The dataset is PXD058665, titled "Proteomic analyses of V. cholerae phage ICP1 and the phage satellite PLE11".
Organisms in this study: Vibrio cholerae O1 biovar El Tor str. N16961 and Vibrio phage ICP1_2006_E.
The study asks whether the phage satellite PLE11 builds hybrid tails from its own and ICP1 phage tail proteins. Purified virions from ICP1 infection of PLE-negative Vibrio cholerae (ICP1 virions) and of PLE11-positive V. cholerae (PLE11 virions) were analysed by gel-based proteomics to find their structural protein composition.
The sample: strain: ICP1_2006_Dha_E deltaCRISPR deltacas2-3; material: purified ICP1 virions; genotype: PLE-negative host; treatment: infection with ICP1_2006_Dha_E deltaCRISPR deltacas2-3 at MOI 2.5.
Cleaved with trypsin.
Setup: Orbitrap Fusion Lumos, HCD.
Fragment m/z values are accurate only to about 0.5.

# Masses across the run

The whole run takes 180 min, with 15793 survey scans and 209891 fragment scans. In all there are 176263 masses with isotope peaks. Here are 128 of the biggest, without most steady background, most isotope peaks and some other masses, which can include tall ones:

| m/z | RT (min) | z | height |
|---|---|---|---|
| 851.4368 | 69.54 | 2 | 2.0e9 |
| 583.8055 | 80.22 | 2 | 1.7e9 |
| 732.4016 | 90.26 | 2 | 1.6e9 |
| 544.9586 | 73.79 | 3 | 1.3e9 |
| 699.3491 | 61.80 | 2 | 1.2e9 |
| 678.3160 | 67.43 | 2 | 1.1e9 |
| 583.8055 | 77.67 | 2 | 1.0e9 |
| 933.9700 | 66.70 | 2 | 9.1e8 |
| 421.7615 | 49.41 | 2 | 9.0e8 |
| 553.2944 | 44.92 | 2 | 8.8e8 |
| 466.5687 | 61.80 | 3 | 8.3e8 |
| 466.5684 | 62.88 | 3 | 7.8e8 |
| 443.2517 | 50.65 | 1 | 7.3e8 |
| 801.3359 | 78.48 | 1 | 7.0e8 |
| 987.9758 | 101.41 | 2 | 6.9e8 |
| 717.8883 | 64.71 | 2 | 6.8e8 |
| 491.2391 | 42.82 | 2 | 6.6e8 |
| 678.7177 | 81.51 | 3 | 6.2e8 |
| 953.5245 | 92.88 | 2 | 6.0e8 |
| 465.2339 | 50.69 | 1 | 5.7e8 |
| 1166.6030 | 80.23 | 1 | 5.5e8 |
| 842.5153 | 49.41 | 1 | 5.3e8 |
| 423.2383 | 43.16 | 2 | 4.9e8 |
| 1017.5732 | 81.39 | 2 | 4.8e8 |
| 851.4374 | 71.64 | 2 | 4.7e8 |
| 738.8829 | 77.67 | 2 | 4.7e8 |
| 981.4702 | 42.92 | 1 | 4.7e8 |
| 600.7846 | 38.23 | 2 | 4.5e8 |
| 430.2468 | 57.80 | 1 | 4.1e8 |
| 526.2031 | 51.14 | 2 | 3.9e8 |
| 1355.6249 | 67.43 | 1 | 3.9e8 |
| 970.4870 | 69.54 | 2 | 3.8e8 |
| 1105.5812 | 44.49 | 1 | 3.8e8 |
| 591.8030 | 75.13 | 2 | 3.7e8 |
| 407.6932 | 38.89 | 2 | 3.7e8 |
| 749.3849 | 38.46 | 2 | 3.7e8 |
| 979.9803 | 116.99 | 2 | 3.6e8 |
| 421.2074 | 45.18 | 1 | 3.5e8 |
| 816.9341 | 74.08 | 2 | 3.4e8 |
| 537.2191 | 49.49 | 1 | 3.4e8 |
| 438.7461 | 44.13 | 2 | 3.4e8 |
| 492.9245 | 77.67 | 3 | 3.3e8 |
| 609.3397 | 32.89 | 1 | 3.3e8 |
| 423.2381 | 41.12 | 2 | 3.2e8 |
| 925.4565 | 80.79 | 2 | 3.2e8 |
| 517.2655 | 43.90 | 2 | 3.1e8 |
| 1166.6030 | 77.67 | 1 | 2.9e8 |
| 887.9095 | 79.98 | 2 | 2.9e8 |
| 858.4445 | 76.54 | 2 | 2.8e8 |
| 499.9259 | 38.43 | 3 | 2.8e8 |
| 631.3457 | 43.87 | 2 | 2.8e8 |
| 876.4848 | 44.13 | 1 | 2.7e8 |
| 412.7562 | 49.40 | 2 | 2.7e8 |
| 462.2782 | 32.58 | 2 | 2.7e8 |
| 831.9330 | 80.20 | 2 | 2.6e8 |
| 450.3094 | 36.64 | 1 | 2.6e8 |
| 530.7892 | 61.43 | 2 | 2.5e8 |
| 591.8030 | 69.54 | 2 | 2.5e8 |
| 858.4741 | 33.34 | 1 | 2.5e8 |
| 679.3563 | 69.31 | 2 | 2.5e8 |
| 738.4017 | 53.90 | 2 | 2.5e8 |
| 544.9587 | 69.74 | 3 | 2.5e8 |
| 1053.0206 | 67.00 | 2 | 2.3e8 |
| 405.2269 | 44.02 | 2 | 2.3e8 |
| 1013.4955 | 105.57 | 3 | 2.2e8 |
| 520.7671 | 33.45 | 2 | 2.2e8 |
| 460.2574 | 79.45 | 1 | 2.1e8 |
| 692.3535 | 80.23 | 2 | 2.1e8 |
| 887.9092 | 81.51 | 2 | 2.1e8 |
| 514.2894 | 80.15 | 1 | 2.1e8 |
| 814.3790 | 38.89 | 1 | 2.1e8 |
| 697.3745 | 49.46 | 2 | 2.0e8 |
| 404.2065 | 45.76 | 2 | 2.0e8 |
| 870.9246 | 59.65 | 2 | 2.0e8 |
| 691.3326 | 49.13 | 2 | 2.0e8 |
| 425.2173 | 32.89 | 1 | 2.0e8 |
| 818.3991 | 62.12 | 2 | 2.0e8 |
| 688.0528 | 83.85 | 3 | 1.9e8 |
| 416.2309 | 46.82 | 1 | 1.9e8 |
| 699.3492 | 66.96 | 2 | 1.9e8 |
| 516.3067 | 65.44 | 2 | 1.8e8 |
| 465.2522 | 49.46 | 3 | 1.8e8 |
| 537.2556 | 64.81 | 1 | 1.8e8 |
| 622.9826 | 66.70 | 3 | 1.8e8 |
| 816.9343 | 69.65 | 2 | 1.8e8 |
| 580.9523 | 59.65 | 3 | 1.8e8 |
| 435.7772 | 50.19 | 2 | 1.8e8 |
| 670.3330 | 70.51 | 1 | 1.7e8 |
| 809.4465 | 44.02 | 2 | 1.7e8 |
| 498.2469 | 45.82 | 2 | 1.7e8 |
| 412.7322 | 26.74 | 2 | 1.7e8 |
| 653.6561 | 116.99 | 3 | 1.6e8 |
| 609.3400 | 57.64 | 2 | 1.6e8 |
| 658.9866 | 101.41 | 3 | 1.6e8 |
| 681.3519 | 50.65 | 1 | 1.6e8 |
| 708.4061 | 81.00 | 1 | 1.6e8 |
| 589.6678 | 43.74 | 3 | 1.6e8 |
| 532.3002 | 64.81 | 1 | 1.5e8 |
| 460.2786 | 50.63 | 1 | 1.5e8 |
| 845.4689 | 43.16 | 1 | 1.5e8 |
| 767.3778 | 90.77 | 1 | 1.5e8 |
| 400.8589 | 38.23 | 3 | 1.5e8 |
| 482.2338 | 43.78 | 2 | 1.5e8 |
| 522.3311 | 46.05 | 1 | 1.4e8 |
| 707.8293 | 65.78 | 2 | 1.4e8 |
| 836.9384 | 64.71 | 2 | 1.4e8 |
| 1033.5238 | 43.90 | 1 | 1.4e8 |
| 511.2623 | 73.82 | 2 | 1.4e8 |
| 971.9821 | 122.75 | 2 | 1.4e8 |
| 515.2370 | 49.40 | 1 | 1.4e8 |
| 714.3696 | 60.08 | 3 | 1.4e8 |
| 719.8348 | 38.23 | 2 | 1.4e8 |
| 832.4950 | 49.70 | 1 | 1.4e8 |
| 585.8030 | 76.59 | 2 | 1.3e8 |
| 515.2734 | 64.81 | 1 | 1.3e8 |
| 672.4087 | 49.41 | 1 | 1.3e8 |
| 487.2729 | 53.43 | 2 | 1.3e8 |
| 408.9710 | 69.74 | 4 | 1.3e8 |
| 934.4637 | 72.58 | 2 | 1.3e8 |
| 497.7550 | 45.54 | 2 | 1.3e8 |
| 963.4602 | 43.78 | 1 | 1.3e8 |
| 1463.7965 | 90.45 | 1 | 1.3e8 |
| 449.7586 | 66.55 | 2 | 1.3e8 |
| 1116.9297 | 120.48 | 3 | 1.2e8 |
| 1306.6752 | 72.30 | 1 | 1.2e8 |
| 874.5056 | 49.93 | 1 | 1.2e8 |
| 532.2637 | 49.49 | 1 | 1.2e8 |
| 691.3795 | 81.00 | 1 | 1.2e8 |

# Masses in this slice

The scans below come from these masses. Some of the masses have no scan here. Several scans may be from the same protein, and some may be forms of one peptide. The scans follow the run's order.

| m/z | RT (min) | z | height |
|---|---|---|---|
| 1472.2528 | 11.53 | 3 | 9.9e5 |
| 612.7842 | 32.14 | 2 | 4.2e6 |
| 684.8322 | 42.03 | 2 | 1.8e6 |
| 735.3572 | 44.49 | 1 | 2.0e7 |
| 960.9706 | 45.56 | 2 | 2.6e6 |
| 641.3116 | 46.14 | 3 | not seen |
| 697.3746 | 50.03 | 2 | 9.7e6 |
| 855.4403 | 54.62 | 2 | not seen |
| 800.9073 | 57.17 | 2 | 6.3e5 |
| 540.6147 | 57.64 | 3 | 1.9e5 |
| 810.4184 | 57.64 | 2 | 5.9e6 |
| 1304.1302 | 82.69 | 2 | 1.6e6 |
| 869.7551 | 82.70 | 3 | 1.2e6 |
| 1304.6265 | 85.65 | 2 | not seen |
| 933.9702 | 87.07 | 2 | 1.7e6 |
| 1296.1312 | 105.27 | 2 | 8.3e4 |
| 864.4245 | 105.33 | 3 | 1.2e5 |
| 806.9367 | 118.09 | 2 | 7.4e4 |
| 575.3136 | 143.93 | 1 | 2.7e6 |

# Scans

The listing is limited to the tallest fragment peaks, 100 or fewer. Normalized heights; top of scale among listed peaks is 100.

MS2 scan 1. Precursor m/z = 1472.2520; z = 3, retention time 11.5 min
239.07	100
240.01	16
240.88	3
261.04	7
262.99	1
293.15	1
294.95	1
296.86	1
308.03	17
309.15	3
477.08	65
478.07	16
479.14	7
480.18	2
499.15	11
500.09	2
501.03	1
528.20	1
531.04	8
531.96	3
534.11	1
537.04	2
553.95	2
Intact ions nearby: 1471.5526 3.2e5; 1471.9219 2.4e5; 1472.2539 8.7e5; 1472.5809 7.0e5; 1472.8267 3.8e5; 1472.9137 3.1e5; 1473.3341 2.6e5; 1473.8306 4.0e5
Sequences that fit: no peptide assigned

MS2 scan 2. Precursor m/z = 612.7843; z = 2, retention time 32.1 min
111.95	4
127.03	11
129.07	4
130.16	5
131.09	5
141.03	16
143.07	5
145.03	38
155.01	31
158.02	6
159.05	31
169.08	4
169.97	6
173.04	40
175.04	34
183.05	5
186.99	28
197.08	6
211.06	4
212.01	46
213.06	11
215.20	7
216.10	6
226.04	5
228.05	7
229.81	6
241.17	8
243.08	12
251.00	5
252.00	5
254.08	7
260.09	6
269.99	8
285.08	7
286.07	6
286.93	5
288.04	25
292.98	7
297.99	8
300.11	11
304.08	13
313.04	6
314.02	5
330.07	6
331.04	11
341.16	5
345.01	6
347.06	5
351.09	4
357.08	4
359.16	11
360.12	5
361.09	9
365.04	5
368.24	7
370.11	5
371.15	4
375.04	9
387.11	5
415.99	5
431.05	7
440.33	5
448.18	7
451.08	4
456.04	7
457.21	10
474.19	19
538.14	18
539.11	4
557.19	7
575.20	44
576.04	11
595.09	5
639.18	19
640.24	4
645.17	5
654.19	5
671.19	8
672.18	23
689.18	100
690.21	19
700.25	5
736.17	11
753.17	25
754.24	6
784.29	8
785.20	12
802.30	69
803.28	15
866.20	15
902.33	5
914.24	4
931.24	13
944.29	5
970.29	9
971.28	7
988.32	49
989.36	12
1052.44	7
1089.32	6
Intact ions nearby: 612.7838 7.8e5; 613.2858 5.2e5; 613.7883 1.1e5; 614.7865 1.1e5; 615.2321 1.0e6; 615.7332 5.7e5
Sequences that fit:
1. ATGELNTSM[Oxidation]ER (confidence 0.99)
Source protein: Flagellin A (flaA, P0C6C3, Vibrio cholerae)
Fragment annotation:
| m/z | ion |
|---|---|
| 145.03 | a2 |
| 155.01 | b2-H2O |
| 158.02 | y1-NH3 |
| 173.04 | b2 |
| 175.04 | y1 |
| 212.01 | b3-H2O |
| 304.08 | y2 |
| 331.04 | a4 |
| 341.16 | b4-H2O |
| 359.16 | b4 |
| 451.08 | y3 |
| 538.14 | y4 |
| 539.11 | y4 13C |
| 639.18 | y5 |
| 640.24 | y5 13C |
| 736.17 | y6-NH3 |
| 753.17 | y6 |
| 754.24 | y6 13C |
| 866.20 | y7 |
| 1052.44 | y9 |

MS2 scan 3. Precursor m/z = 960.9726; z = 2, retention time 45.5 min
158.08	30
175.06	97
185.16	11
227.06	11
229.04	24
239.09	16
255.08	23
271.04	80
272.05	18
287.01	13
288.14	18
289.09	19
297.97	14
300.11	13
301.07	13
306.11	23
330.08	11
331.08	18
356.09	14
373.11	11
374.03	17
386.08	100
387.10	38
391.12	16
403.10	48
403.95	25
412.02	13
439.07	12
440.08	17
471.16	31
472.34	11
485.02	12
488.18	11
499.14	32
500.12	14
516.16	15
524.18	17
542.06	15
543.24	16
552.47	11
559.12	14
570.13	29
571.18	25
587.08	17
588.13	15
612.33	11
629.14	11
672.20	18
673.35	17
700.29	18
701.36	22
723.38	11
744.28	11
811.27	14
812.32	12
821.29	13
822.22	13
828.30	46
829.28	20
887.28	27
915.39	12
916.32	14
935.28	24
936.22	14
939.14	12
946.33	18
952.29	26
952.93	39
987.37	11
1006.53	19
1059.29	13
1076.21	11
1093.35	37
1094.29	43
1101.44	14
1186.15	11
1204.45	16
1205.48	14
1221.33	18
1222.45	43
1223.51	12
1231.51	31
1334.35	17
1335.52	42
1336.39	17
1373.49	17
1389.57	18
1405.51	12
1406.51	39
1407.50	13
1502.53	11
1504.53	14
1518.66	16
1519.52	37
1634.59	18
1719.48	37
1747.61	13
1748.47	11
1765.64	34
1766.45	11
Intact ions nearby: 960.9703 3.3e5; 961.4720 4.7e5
Sequences that fit:
1. MRDLALQSANGTNSASER (confidence 0.99)
Source protein: Flagellin A (flaA, P0C6C3, Vibrio cholerae)
Fragment annotation:
| m/z | ion |
|---|---|
| 175.06 | y1 |
| 271.04 | b2-NH3 |
| 287.01 | y2-NH3 |
| 288.14 | b2 |
| 373.11 | y3-H2O |
| 374.03 | y3-NH3 |
| 386.08 | b3-NH3 |
| 391.12 | y3 |
| 403.10 | b3 |
| 488.18 | a4 |
| 499.14 | b4-NH3 |
| 500.12 | b4-NH3 13C |
| 516.16 | b4 |
| 559.12 | a5 |
| 570.13 | b5-NH3 |
| 587.08 | b5 |
| 672.20 | a6 |
| 700.29 | b6 |
| 811.27 | b7-NH3 |
| 821.29 | y8 |
| 828.30 | b7 |
| 829.28 | b7 13C |
| 915.39 | b8 |
| 935.28 | y9 |
| 936.22 | y9 13C |
| 952.93 | p-NH3^2 |
| 1006.53 | y10 |
| 1093.35 | y11 |
| 1204.45 | y12-NH3 |
| 1205.48 | y12-NH3 13C |
| 1221.33 | y12 |
| 1334.35 | y13 |
| 1405.51 | y14 |
| 1518.66 | y15 |

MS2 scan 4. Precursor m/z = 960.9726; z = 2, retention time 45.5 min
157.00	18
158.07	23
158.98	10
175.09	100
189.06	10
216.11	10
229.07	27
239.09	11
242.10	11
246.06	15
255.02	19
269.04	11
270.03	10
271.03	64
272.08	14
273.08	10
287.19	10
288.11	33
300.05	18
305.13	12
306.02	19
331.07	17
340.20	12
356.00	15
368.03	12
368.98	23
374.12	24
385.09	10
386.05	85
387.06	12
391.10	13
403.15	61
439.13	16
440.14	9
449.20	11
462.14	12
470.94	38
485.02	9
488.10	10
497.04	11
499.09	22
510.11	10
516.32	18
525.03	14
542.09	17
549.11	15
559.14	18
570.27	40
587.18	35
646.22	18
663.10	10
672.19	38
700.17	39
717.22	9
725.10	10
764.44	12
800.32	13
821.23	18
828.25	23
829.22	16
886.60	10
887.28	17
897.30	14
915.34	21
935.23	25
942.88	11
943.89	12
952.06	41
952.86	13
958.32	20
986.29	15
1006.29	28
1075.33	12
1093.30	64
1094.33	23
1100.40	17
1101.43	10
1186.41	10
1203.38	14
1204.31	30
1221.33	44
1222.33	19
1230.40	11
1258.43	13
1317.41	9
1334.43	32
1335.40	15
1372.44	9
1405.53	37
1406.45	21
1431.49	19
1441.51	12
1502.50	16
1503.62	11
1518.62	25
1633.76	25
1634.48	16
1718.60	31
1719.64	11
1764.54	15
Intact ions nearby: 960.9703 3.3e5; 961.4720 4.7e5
Same precursor as scan 3 and at about the same time. The peaks in common include scan 3's y8, y9, y10, y11, y12, y13, y14 and y15.
Sequences that fit:
1. MRDLALQSANGTNSASER (confidence 0.99)
Source protein: Flagellin A (flaA, P0C6C3, Vibrio cholerae)
Fragment annotation:
| m/z | ion |
|---|---|
| 157.00 | y1-H2O |
| 175.09 | y1 |
| 271.03 | b2-NH3 |
| 288.11 | b2 |
| 385.09 | b3-H2O |
| 386.05 | b3-NH3 |
| 387.06 | b3-NH3 13C |
| 391.10 | y3 |
| 403.15 | b3 |
| 462.14 | y4 |
| 488.10 | a4 |
| 499.09 | b4-NH3 |
| 516.32 | b4 |
| 549.11 | y5 |
| 559.14 | a5 |
| 570.27 | b5-NH3 or b11-H2O^2 |
| 587.18 | b5 |
| 646.22 | y6-NH3 |
| 663.10 | y6 |
| 672.19 | a6 |
| 700.17 | b6 |
| 764.44 | y7 |
| 800.32 | a7 |
| 821.23 | y8 |
| 828.25 | b7 |
| 887.28 | a8 |
| 897.30 | b8-H2O |
| 915.34 | b8 |
| 935.23 | y9 |
| 952.06 | p-H2O^2 |
| 986.29 | b9 |
| 1006.29 | y10 |
| 1075.33 | y11-H2O |
| 1093.30 | y11 |
| 1094.33 | y11 13C |
| 1100.40 | b10 |
| 1101.43 | b10 13C |
| 1203.38 | y12-H2O |
| 1221.33 | y12 |
| 1222.33 | y12 13C |
| 1258.43 | b12 |
| 1334.43 | y13 |
| 1335.40 | y13 13C |
| 1372.44 | b13 |
| 1405.53 | y14 |
| 1406.45 | y14 13C |
| 1441.51 | b14-H2O |
| 1518.62 | y15 |
| 1633.76 | y16 |

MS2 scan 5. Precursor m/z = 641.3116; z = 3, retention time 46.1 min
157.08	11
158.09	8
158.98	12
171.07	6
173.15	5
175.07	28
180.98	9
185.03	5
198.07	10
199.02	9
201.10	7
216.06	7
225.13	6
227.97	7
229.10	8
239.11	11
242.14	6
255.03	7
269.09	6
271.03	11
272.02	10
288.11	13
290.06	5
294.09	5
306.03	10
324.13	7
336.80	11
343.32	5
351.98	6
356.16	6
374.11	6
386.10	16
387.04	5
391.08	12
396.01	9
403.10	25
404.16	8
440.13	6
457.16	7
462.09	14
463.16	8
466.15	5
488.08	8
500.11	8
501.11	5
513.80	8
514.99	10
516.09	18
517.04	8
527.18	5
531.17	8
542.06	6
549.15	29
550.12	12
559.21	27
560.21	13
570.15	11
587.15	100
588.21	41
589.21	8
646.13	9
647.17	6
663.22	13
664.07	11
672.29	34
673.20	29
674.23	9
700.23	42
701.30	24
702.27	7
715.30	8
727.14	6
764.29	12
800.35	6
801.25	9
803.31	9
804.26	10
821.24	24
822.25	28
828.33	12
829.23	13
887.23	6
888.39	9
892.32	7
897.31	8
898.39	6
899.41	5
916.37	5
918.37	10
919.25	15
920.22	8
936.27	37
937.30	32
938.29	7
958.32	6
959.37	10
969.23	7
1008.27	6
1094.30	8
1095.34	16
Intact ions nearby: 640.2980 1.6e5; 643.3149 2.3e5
Against scan 3, this peptide measures about 0.98 Da heavier. The peaks in common include that scan's b3, b4, b5, b6, b7, y1, y3 and y8.
Sequences that fit:
1. MRDLALQSAN[Deamidated]GTNSASER (confidence 0.90)
2. MRDLALQ[Deamidated]SANGTNSASER (confidence 0.05)
Source protein: Flagellin A (flaA, P0C6C3, Vibrio cholerae)
Fragment annotation under the best match:
| m/z | ion |
|---|---|
| 175.07 | y1 |
| 271.03 | b2-NH3 |
| 288.11 | b2 |
| 294.09 | b5^2 |
| 374.11 | y3-NH3 |
| 391.08 | y3 |
| 403.10 | b3 |
| 404.16 | b3 13C |
| 462.09 | y4 |
| 516.09 | b4 |
| 517.04 | b4 13C |
| 531.17 | y5-H2O |
| 549.15 | y5 |
| 550.12 | y5 13C |
| 559.21 | a5 |
| 570.15 | b5-NH3 |
| 587.15 | b5 |
| 588.21 | b5 13C |
| 646.13 | y6-NH3 |
| 663.22 | y6 |
| 672.29 | a6 |
| 700.23 | b6 |
| 701.30 | b6 13C |
| 764.29 | y7 |
| 800.35 | a7 |
| 804.26 | y8-NH3 |
| 821.24 | y8 |
| 828.33 | b7 |
| 897.31 | b8-H2O |
| 919.25 | y9-NH3 |
| 920.22 | y9-NH3 13C |
| 936.27 | y9 |
| 1094.30 | y11 |

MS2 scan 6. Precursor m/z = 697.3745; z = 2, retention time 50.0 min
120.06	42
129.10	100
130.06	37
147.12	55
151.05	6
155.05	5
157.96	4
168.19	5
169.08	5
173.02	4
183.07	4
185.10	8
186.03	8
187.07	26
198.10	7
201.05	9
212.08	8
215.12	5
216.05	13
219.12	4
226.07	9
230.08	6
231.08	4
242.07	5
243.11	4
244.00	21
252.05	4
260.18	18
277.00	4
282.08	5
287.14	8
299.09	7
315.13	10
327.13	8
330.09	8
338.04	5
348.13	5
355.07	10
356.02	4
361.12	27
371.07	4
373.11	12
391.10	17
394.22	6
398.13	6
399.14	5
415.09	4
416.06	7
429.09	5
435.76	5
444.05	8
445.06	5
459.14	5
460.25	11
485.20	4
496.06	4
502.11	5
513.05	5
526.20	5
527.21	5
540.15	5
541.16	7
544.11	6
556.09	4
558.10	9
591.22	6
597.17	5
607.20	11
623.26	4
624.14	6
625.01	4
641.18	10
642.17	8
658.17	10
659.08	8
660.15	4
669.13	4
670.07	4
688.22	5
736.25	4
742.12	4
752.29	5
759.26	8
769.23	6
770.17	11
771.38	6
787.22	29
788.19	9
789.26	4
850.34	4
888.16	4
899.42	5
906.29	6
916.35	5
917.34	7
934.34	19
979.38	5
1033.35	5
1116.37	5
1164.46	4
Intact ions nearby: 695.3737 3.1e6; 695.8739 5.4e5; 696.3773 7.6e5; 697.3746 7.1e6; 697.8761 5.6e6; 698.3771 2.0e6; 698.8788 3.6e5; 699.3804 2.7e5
Sequences that fit: unidentified

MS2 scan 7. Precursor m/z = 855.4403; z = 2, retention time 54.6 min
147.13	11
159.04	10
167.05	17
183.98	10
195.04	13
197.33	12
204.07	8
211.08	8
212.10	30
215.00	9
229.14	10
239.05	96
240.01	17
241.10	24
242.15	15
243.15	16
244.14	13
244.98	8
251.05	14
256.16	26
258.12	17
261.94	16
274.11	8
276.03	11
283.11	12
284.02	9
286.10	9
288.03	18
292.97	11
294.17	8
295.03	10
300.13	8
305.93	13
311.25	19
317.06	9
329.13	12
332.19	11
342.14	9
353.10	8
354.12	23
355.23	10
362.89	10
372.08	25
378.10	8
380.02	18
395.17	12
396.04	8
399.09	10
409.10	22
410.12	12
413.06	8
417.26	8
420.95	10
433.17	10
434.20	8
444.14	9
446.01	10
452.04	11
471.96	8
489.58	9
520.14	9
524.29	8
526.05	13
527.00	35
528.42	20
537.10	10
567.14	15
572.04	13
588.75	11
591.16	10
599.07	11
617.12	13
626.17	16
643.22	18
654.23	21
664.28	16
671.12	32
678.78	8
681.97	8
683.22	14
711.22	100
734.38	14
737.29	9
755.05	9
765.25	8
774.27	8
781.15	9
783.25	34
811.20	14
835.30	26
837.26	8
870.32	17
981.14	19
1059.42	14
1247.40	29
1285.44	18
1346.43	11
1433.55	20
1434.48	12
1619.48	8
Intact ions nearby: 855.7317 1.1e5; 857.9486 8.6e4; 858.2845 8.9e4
Sequences that fit:
1. LKELEVQSTDGTFDK (confidence 0.90)
Source protein: Small ribosomal subunit protein uS2 (rpsB, Q9KPV2, Vibrio cholerae)
Fragment annotation:
| m/z | ion |
|---|---|
| 147.13 | y1 |
| 261.94 | y2 |
| 353.10 | b3-H2O |
| 354.12 | b3-NH3 |
| 409.10 | y3 |
| 567.14 | y5 |
| 664.28 | y6-H2O |
| 681.97 | y6 |
| 765.25 | y7-H2O |
| 783.25 | y7 |
| 870.32 | y8 |

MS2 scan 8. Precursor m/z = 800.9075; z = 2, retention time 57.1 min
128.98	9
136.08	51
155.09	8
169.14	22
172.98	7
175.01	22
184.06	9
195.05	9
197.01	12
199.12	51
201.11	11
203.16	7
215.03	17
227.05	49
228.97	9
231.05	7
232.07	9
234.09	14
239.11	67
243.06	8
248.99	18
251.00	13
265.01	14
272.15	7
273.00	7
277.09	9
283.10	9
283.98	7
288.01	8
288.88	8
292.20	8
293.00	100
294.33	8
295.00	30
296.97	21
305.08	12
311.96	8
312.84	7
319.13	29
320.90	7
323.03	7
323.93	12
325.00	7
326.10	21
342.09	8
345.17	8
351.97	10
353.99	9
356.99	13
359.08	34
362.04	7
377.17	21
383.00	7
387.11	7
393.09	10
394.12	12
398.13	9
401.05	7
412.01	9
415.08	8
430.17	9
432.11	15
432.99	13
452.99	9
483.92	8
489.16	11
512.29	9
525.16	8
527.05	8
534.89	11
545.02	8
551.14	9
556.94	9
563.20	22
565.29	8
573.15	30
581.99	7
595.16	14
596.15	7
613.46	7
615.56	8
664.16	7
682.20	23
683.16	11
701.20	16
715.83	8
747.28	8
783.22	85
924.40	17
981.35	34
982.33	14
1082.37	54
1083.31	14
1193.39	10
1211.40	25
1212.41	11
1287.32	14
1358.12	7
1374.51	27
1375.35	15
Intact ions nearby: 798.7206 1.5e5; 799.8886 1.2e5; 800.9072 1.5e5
Sequences that fit:
1. ILYETGNQSYISGR (confidence 0.99)
Source protein: Linear amide C-N hydrolase (FXF03_19360, A0ABD7SGT9, Vibrio cholerae)
Fragment annotation:
| m/z | ion |
|---|---|
| 136.08 | imm. Y |
| 175.01 | y1 |
| 199.12 | a2 |
| 215.03 | y2-NH3 |
| 227.05 | b2 |
| 232.07 | y2 |
| 319.13 | y3 |
| 362.04 | a3 |
| 415.08 | y4-NH3 |
| 432.11 | y4 |
| 595.16 | y5 |
| 596.15 | y5 13C |
| 664.16 | y6-H2O |
| 682.20 | y6 |
| 683.16 | y6 13C |
| 924.40 | y8 |
| 981.35 | y9 |
| 982.33 | y9 13C |
| 1082.37 | y10 |
| 1083.31 | y10 13C |
| 1211.40 | y11 |
| 1212.41 | y11 13C |
| 1374.51 | y12 |
| 1375.35 | y12 13C |

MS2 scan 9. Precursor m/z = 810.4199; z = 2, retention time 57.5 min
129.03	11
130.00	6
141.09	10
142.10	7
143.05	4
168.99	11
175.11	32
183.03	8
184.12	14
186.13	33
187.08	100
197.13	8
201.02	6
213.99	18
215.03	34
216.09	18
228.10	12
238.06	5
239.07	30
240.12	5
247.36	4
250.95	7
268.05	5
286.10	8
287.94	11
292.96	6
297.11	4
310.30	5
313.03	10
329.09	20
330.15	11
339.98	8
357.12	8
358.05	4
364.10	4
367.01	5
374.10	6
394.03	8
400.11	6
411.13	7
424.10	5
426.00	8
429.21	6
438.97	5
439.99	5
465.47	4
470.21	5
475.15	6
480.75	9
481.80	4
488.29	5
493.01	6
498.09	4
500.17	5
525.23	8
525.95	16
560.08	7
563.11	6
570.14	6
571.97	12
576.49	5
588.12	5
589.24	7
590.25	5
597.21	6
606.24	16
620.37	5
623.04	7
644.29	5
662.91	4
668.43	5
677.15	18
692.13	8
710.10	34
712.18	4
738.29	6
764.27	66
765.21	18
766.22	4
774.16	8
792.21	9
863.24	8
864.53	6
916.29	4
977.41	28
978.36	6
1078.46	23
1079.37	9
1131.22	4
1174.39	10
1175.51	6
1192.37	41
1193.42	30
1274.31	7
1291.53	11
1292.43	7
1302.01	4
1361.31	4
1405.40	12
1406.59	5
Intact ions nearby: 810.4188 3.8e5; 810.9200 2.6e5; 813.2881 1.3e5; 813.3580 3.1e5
Sequences that fit:
1. TINVNTNVSAMTAQR (confidence 0.99)
Source protein: Flagellin A (flaA, P0C6C3, Vibrio cholerae)
Fragment annotation:
| m/z | ion |
|---|---|
| 175.11 | y1 |
| 187.08 | a2 |
| 197.13 | b2-H2O |
| 215.03 | b2 |
| 286.10 | y2-NH3 |
| 329.09 | b3 |
| 357.12 | y3-NH3 |
| 374.10 | y3 |
| 400.11 | a4 |
| 411.13 | b4-NH3 |
| 475.15 | y4 |
| 525.23 | b5-NH3 |
| 589.24 | y5-NH3 |
| 606.24 | y5 |
| 677.15 | y6 |
| 764.27 | y7 |
| 765.21 | y7 13C |
| 977.41 | y9 |
| 978.36 | y9 13C |
| 1078.46 | y10 |
| 1079.37 | y10 13C |
| 1174.39 | y11-H2O |
| 1192.37 | y11 |
| 1193.42 | y11 13C |
| 1291.53 | y12 |
| 1292.43 | y12 13C |

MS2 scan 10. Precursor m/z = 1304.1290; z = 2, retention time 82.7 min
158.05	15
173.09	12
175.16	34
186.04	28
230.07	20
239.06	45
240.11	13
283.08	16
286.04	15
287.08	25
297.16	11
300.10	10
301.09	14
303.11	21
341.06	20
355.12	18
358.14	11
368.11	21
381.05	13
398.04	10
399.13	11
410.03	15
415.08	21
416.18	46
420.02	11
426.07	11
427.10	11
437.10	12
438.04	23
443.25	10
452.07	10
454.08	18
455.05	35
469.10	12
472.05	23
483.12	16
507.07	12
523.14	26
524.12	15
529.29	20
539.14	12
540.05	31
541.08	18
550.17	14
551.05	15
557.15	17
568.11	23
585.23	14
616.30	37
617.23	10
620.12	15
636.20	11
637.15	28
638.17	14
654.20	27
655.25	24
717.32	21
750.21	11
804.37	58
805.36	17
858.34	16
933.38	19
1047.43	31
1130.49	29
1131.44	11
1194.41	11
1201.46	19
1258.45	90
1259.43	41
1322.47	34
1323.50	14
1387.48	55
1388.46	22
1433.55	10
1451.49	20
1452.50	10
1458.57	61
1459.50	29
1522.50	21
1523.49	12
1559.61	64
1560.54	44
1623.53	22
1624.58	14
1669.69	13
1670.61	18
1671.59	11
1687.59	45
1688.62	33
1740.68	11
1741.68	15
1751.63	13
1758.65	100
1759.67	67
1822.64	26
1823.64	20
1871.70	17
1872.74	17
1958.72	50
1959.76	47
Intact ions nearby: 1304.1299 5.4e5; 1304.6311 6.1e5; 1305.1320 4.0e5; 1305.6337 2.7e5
Sequences that fit:
1. NANDGISIAQTAEGAM[Oxidation]NESTSILQR (confidence 0.99)
Source protein: Flagellin A (flaA, P0C6C3, Vibrio cholerae)
Fragment annotation:
| m/z | ion |
|---|---|
| 158.05 | a2 or y1-NH3 |
| 175.16 | y1 |
| 186.04 | b2 |
| 283.08 | b3-NH3 |
| 286.04 | y2-NH3 |
| 300.10 | b3 |
| 303.11 | y2 |
| 398.04 | b4-NH3 |
| 399.13 | y3-NH3 |
| 415.08 | b4 |
| 416.18 | y3 |
| 454.08 | b5-H2O |
| 455.05 | b5-NH3 |
| 472.05 | b5 |
| 529.29 | y4 |
| 557.15 | a6 |
| 568.11 | b6-NH3 |
| 585.23 | b6 |
| 616.30 | y5 |
| 617.23 | y5 13C |
| 654.20 | b7-H2O |
| 717.32 | y6 |
| 804.37 | y7 |
| 805.36 | y7 13C |
| 933.38 | y8 |
| 1047.43 | y9 |
| 1194.41 | y10 |
| 1322.47 | y12 |
| 1323.50 | y12 13C |
| 1433.55 | y13-H2O |
| 1451.49 | y13 |
| 1452.50 | y13 13C |
| 1522.50 | y14 |
| 1523.49 | y14 13C |
| 1751.63 | y16 |
| 1822.64 | y17 |
| 1823.64 | y17 13C |

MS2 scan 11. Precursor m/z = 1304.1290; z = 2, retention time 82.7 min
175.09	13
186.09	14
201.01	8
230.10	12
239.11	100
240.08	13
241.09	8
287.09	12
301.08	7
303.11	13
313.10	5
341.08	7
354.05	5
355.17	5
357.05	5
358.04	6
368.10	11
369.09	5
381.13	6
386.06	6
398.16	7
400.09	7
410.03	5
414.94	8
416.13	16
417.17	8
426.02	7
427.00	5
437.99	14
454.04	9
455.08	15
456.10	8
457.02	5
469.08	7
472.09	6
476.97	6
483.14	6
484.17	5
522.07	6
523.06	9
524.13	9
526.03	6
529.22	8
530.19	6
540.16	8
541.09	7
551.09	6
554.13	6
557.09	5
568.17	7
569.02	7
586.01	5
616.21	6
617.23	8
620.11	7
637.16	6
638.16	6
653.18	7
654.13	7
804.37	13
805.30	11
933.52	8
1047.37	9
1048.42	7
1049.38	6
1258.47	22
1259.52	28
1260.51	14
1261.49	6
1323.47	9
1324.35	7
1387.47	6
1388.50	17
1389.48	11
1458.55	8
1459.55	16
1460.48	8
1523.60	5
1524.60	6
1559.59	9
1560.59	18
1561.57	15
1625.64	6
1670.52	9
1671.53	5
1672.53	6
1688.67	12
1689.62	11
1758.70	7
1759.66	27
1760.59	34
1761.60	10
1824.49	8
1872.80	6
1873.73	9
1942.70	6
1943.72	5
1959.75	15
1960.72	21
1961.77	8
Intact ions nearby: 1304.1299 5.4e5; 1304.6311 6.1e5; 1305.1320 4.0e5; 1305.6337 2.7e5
Same precursor as scan 10 and at about the same time. The peaks in common include scan 10's y1, y2, y3, y4, y5, y7, y8 and y9.
Sequences that fit:
1. NANDGISIAQTAEGAM[Oxidation]NESTSILQR (confidence 0.90)
Source protein: Flagellin A (flaA, P0C6C3, Vibrio cholerae)
Fragment annotation:
| m/z | ion |
|---|---|
| 175.09 | y1 |
| 186.09 | b2 |
| 303.11 | y2 |
| 416.13 | y3 |
| 454.04 | b5-H2O |
| 455.08 | b5-NH3 |
| 472.09 | b5 |
| 529.22 | y4 |
| 568.17 | b6-NH3 |
| 616.21 | y5 |
| 654.13 | b7-H2O |
| 804.37 | y7 |
| 933.52 | y8 |
| 1047.37 | y9 |
| 1048.42 | y9 13C |
| 1560.59 | b16 |
| 1561.57 | b16 13C |
| 1872.80 | b19-H2O |
| 1873.73 | b19-NH3 |

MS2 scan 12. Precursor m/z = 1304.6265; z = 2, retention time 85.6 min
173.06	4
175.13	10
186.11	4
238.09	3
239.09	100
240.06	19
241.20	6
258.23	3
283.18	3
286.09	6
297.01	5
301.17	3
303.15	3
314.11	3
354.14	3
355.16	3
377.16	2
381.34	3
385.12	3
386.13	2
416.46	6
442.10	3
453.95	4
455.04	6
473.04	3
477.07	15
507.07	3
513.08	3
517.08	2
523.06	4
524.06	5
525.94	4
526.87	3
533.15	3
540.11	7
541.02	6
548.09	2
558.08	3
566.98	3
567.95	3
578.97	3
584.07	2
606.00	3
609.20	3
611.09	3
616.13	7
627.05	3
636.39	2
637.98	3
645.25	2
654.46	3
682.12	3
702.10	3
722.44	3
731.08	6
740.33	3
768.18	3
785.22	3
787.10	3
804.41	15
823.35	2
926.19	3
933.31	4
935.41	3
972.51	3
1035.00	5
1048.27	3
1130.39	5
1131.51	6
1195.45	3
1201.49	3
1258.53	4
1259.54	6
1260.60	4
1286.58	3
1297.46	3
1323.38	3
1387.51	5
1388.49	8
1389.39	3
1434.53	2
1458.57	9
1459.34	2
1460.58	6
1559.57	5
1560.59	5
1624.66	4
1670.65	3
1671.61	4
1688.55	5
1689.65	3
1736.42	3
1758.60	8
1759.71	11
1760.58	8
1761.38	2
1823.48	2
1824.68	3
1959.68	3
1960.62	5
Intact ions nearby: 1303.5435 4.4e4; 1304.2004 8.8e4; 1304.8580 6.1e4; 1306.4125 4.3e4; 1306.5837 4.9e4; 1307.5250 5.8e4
Relative to scan 10, the neutral mass is about 1.00 Da heavier. Recurring here: that scan's b2, y1, y2, y7 and y8.
Sequences that fit:
1. NANDGISIAQTAEGAM[Oxidation]N[Deamidated]ESTSILQR (confidence 0.95)
Source protein: Flagellin A (flaA, P0C6C3, Vibrio cholerae)
Fragment annotation:
| m/z | ion |
|---|---|
| 175.13 | y1 |
| 186.11 | b2 |
| 283.18 | b3-NH3 |
| 286.09 | y2-NH3 |
| 303.15 | y2 |
| 455.04 | b5-NH3 |
| 768.18 | b8-NH3 |
| 785.22 | b8 |
| 804.41 | y7 |
| 933.31 | y8 |
| 1195.45 | y10 |
| 1434.53 | y13-H2O |
| 1624.66 | y15 |

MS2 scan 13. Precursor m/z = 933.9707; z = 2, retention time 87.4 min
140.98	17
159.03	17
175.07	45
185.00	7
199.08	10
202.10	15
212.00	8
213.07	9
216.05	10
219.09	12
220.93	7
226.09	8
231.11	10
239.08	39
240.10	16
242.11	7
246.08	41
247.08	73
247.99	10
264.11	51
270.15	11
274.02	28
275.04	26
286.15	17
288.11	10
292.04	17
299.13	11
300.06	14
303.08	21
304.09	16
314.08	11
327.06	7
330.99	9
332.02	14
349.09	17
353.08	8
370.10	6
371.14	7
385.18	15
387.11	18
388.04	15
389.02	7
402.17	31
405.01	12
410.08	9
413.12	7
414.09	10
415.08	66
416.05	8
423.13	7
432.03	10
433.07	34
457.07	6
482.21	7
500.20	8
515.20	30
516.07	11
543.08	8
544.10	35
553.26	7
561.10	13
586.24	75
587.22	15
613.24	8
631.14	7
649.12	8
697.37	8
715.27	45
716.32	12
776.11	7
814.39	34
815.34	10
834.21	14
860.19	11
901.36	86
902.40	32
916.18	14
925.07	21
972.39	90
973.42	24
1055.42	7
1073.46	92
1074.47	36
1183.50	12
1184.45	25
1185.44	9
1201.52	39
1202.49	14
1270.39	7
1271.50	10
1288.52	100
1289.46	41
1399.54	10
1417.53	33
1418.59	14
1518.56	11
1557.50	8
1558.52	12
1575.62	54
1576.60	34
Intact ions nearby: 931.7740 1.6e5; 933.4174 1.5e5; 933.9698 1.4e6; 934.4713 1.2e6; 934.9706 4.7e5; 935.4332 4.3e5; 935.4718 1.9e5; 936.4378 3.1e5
Sequences that fit: no reliable match

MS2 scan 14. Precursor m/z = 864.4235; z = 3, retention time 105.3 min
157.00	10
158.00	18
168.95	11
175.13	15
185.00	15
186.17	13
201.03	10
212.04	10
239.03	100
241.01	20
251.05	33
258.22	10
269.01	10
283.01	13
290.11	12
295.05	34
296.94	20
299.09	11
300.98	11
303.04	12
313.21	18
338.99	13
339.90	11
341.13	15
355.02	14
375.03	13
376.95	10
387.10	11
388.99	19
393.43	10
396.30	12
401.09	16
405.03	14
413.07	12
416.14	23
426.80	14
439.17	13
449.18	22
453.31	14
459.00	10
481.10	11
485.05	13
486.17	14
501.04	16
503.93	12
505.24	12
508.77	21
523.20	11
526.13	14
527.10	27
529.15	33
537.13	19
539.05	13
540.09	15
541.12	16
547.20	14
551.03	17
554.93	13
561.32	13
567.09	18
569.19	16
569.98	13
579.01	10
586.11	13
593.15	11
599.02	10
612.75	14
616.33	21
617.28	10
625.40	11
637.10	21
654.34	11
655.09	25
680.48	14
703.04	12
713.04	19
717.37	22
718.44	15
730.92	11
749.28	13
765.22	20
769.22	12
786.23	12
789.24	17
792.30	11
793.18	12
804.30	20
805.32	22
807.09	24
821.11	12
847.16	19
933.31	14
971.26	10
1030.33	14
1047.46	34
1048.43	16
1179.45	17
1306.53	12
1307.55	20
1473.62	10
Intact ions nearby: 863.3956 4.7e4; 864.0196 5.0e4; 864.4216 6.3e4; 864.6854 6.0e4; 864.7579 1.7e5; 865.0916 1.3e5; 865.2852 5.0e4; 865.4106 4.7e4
Against scan 10, this peptide measures about 15.99 Da lighter. Shared peaks include scan 10's y1, y2, y3, y4, y5, y6, y8 and y9. Shifted by that mass: that scan's y12 to 1306.53.
Sequences that fit:
1. NANDGISIAQTAEGAMNESTSILQR (confidence 0.99)
Source protein: Flagellin A (flaA, P0C6C3, Vibrio cholerae)
Fragment annotation:
| m/z | ion |
|---|---|
| 157.00 | y1-H2O |
| 158.00 | a2 or y1-NH3 |
| 168.95 | b2-NH3 |
| 175.13 | y1 |
| 283.01 | b3-NH3 |
| 303.04 | y2 |
| 387.10 | a4 |
| 416.14 | y3 |
| 529.15 | y4 |
| 616.33 | y5 |
| 617.28 | y5 13C |
| 625.40 | y11^2 |
| 717.37 | y6 |
| 804.30 | y7 or y15^2 |
| 933.31 | y8 |
| 1047.46 | y9 |
| 1048.43 | y9 13C |
| 1306.53 | y12 |

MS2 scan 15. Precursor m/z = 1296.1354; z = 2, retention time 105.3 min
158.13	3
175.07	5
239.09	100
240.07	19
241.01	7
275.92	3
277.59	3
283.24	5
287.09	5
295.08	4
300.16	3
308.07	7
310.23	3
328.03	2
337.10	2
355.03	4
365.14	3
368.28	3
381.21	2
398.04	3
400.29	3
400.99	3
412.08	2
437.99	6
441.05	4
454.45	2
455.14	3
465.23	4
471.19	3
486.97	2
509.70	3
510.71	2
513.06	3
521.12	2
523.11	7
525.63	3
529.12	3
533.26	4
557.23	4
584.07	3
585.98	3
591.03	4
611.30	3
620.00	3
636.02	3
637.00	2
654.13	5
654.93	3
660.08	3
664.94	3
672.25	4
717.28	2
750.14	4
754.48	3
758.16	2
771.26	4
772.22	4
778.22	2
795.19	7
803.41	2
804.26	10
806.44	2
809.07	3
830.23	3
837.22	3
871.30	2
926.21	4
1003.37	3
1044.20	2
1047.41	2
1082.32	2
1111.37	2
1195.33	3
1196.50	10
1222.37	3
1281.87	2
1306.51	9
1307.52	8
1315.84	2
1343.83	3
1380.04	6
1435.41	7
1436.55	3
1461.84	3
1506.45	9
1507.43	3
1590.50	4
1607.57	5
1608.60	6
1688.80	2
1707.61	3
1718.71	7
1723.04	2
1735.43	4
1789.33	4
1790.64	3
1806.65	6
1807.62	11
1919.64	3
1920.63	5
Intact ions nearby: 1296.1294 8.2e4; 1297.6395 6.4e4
The same neutral mass as scan 14, at another charge and at about the same time. Shared peaks include scan 14's y1, y4, y6, y9 and y12.
Sequences that fit:
1. NANDGISIAQTAEGAMNESTSILQR (confidence 0.99)
Source protein: Flagellin A (flaA, P0C6C3, Vibrio cholerae)
Fragment annotation:
| m/z | ion |
|---|---|
| 175.07 | y1 |
| 529.12 | y4 |
| 654.13 | b7-H2O |
| 654.93 | b7-H2O 13C |
| 672.25 | b7 |
| 717.28 | y6 |
| 804.26 | y7 |
| 1047.41 | y9 |
| 1306.51 | y12 |
| 1307.52 | y12 13C |
| 1435.41 | y13 |
| 1436.55 | y13 13C |
| 1506.45 | y14 |
| 1507.43 | y14 13C |
| 1607.57 | y15 |
| 1608.60 | y15 13C |
| 1718.71 | y16-NH3 |
| 1806.65 | y17 |

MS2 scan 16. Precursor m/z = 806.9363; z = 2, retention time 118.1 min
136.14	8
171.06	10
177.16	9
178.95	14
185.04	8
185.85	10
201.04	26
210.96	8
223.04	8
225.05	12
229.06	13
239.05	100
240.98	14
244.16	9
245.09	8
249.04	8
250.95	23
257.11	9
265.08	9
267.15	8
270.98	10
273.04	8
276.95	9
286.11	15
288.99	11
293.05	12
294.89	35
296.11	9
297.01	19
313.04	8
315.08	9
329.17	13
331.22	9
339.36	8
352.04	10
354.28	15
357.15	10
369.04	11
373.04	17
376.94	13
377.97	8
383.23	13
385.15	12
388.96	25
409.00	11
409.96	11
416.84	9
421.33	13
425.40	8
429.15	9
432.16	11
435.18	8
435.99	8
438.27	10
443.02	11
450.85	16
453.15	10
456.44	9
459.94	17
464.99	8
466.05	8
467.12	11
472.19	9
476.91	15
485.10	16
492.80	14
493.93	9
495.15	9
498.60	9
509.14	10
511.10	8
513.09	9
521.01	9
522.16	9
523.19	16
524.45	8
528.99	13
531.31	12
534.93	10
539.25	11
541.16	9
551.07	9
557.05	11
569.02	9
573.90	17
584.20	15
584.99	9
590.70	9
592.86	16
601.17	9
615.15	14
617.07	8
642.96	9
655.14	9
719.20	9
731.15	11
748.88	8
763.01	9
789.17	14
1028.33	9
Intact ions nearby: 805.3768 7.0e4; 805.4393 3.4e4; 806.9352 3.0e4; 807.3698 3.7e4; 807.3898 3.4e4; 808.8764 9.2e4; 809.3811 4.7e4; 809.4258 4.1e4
Sequences that fit:
1. DIGADLIEAALAANQK (confidence 0.80)
Source protein: C4-dicarboxylate-binding periplasmic protein DctP (dctP, Q9KQR9, Vibrio cholerae), if the peptide is right
Fragment annotation:
| m/z | ion |
|---|---|
| 201.04 | a2 |
| 210.96 | b2-H2O |
| 229.06 | b2 |
| 286.11 | b3 |
| 357.15 | b4 |
| 388.96 | y3 |
| 459.94 | y4 |
| 472.19 | b5 |
| 513.09 | y5-H2O |
| 557.05 | a6 |
| 1028.33 | y10 |

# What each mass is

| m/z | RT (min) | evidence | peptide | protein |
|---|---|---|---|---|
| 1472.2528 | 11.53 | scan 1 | unassigned | - |
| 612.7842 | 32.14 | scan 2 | ATGELNTSM[Oxidation]ER | flaA |
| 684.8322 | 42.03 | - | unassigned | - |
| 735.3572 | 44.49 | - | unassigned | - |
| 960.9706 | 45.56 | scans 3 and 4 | MRDLALQSANGTNSASER | flaA |
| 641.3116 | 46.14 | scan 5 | MRDLALQSAN[Deamidated]GTNSASER (site uncertain) | flaA |
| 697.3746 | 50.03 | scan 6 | unassigned | - |
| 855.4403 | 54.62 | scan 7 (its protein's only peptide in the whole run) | LKELEVQSTDGTFDK | rpsB (rests on one peptide) |
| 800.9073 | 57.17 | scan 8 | ILYETGNQSYISGR | Linear amide C-N hydrolase (A0ABD7SGT9) |
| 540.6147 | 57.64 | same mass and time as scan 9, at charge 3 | TINVNTNVSAMTAQR | flaA |
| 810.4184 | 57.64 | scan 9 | TINVNTNVSAMTAQR | flaA |
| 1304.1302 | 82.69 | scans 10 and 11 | NANDGISIAQTAEGAM[Oxidation]NESTSILQR | flaA |
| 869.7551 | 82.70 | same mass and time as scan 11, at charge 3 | NANDGISIAQTAEGAM[Oxidation]NESTSILQR | flaA |
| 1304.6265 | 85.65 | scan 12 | NANDGISIAQTAEGAM[Oxidation]N[Deamidated]ESTSILQR | flaA |
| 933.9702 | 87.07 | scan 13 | unassigned | - |
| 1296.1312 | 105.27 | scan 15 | NANDGISIAQTAEGAMNESTSILQR | flaA |
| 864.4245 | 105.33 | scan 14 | NANDGISIAQTAEGAMNESTSILQR | flaA |
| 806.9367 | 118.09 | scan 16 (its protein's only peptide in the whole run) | DIGADLIEAALAANQK (uncertain) | dctP, if the peptide is right (rests on one peptide) |
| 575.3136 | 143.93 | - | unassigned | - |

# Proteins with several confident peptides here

- Scans 2, 3, 4, 5, 9, 10, 11, 12, 14 and 15: 4 peptides of Flagellin A (flaA, P0C6C3, Vibrio cholerae). These scans cover residues 2-16, 21-31 and 67-109 of its 379 residues.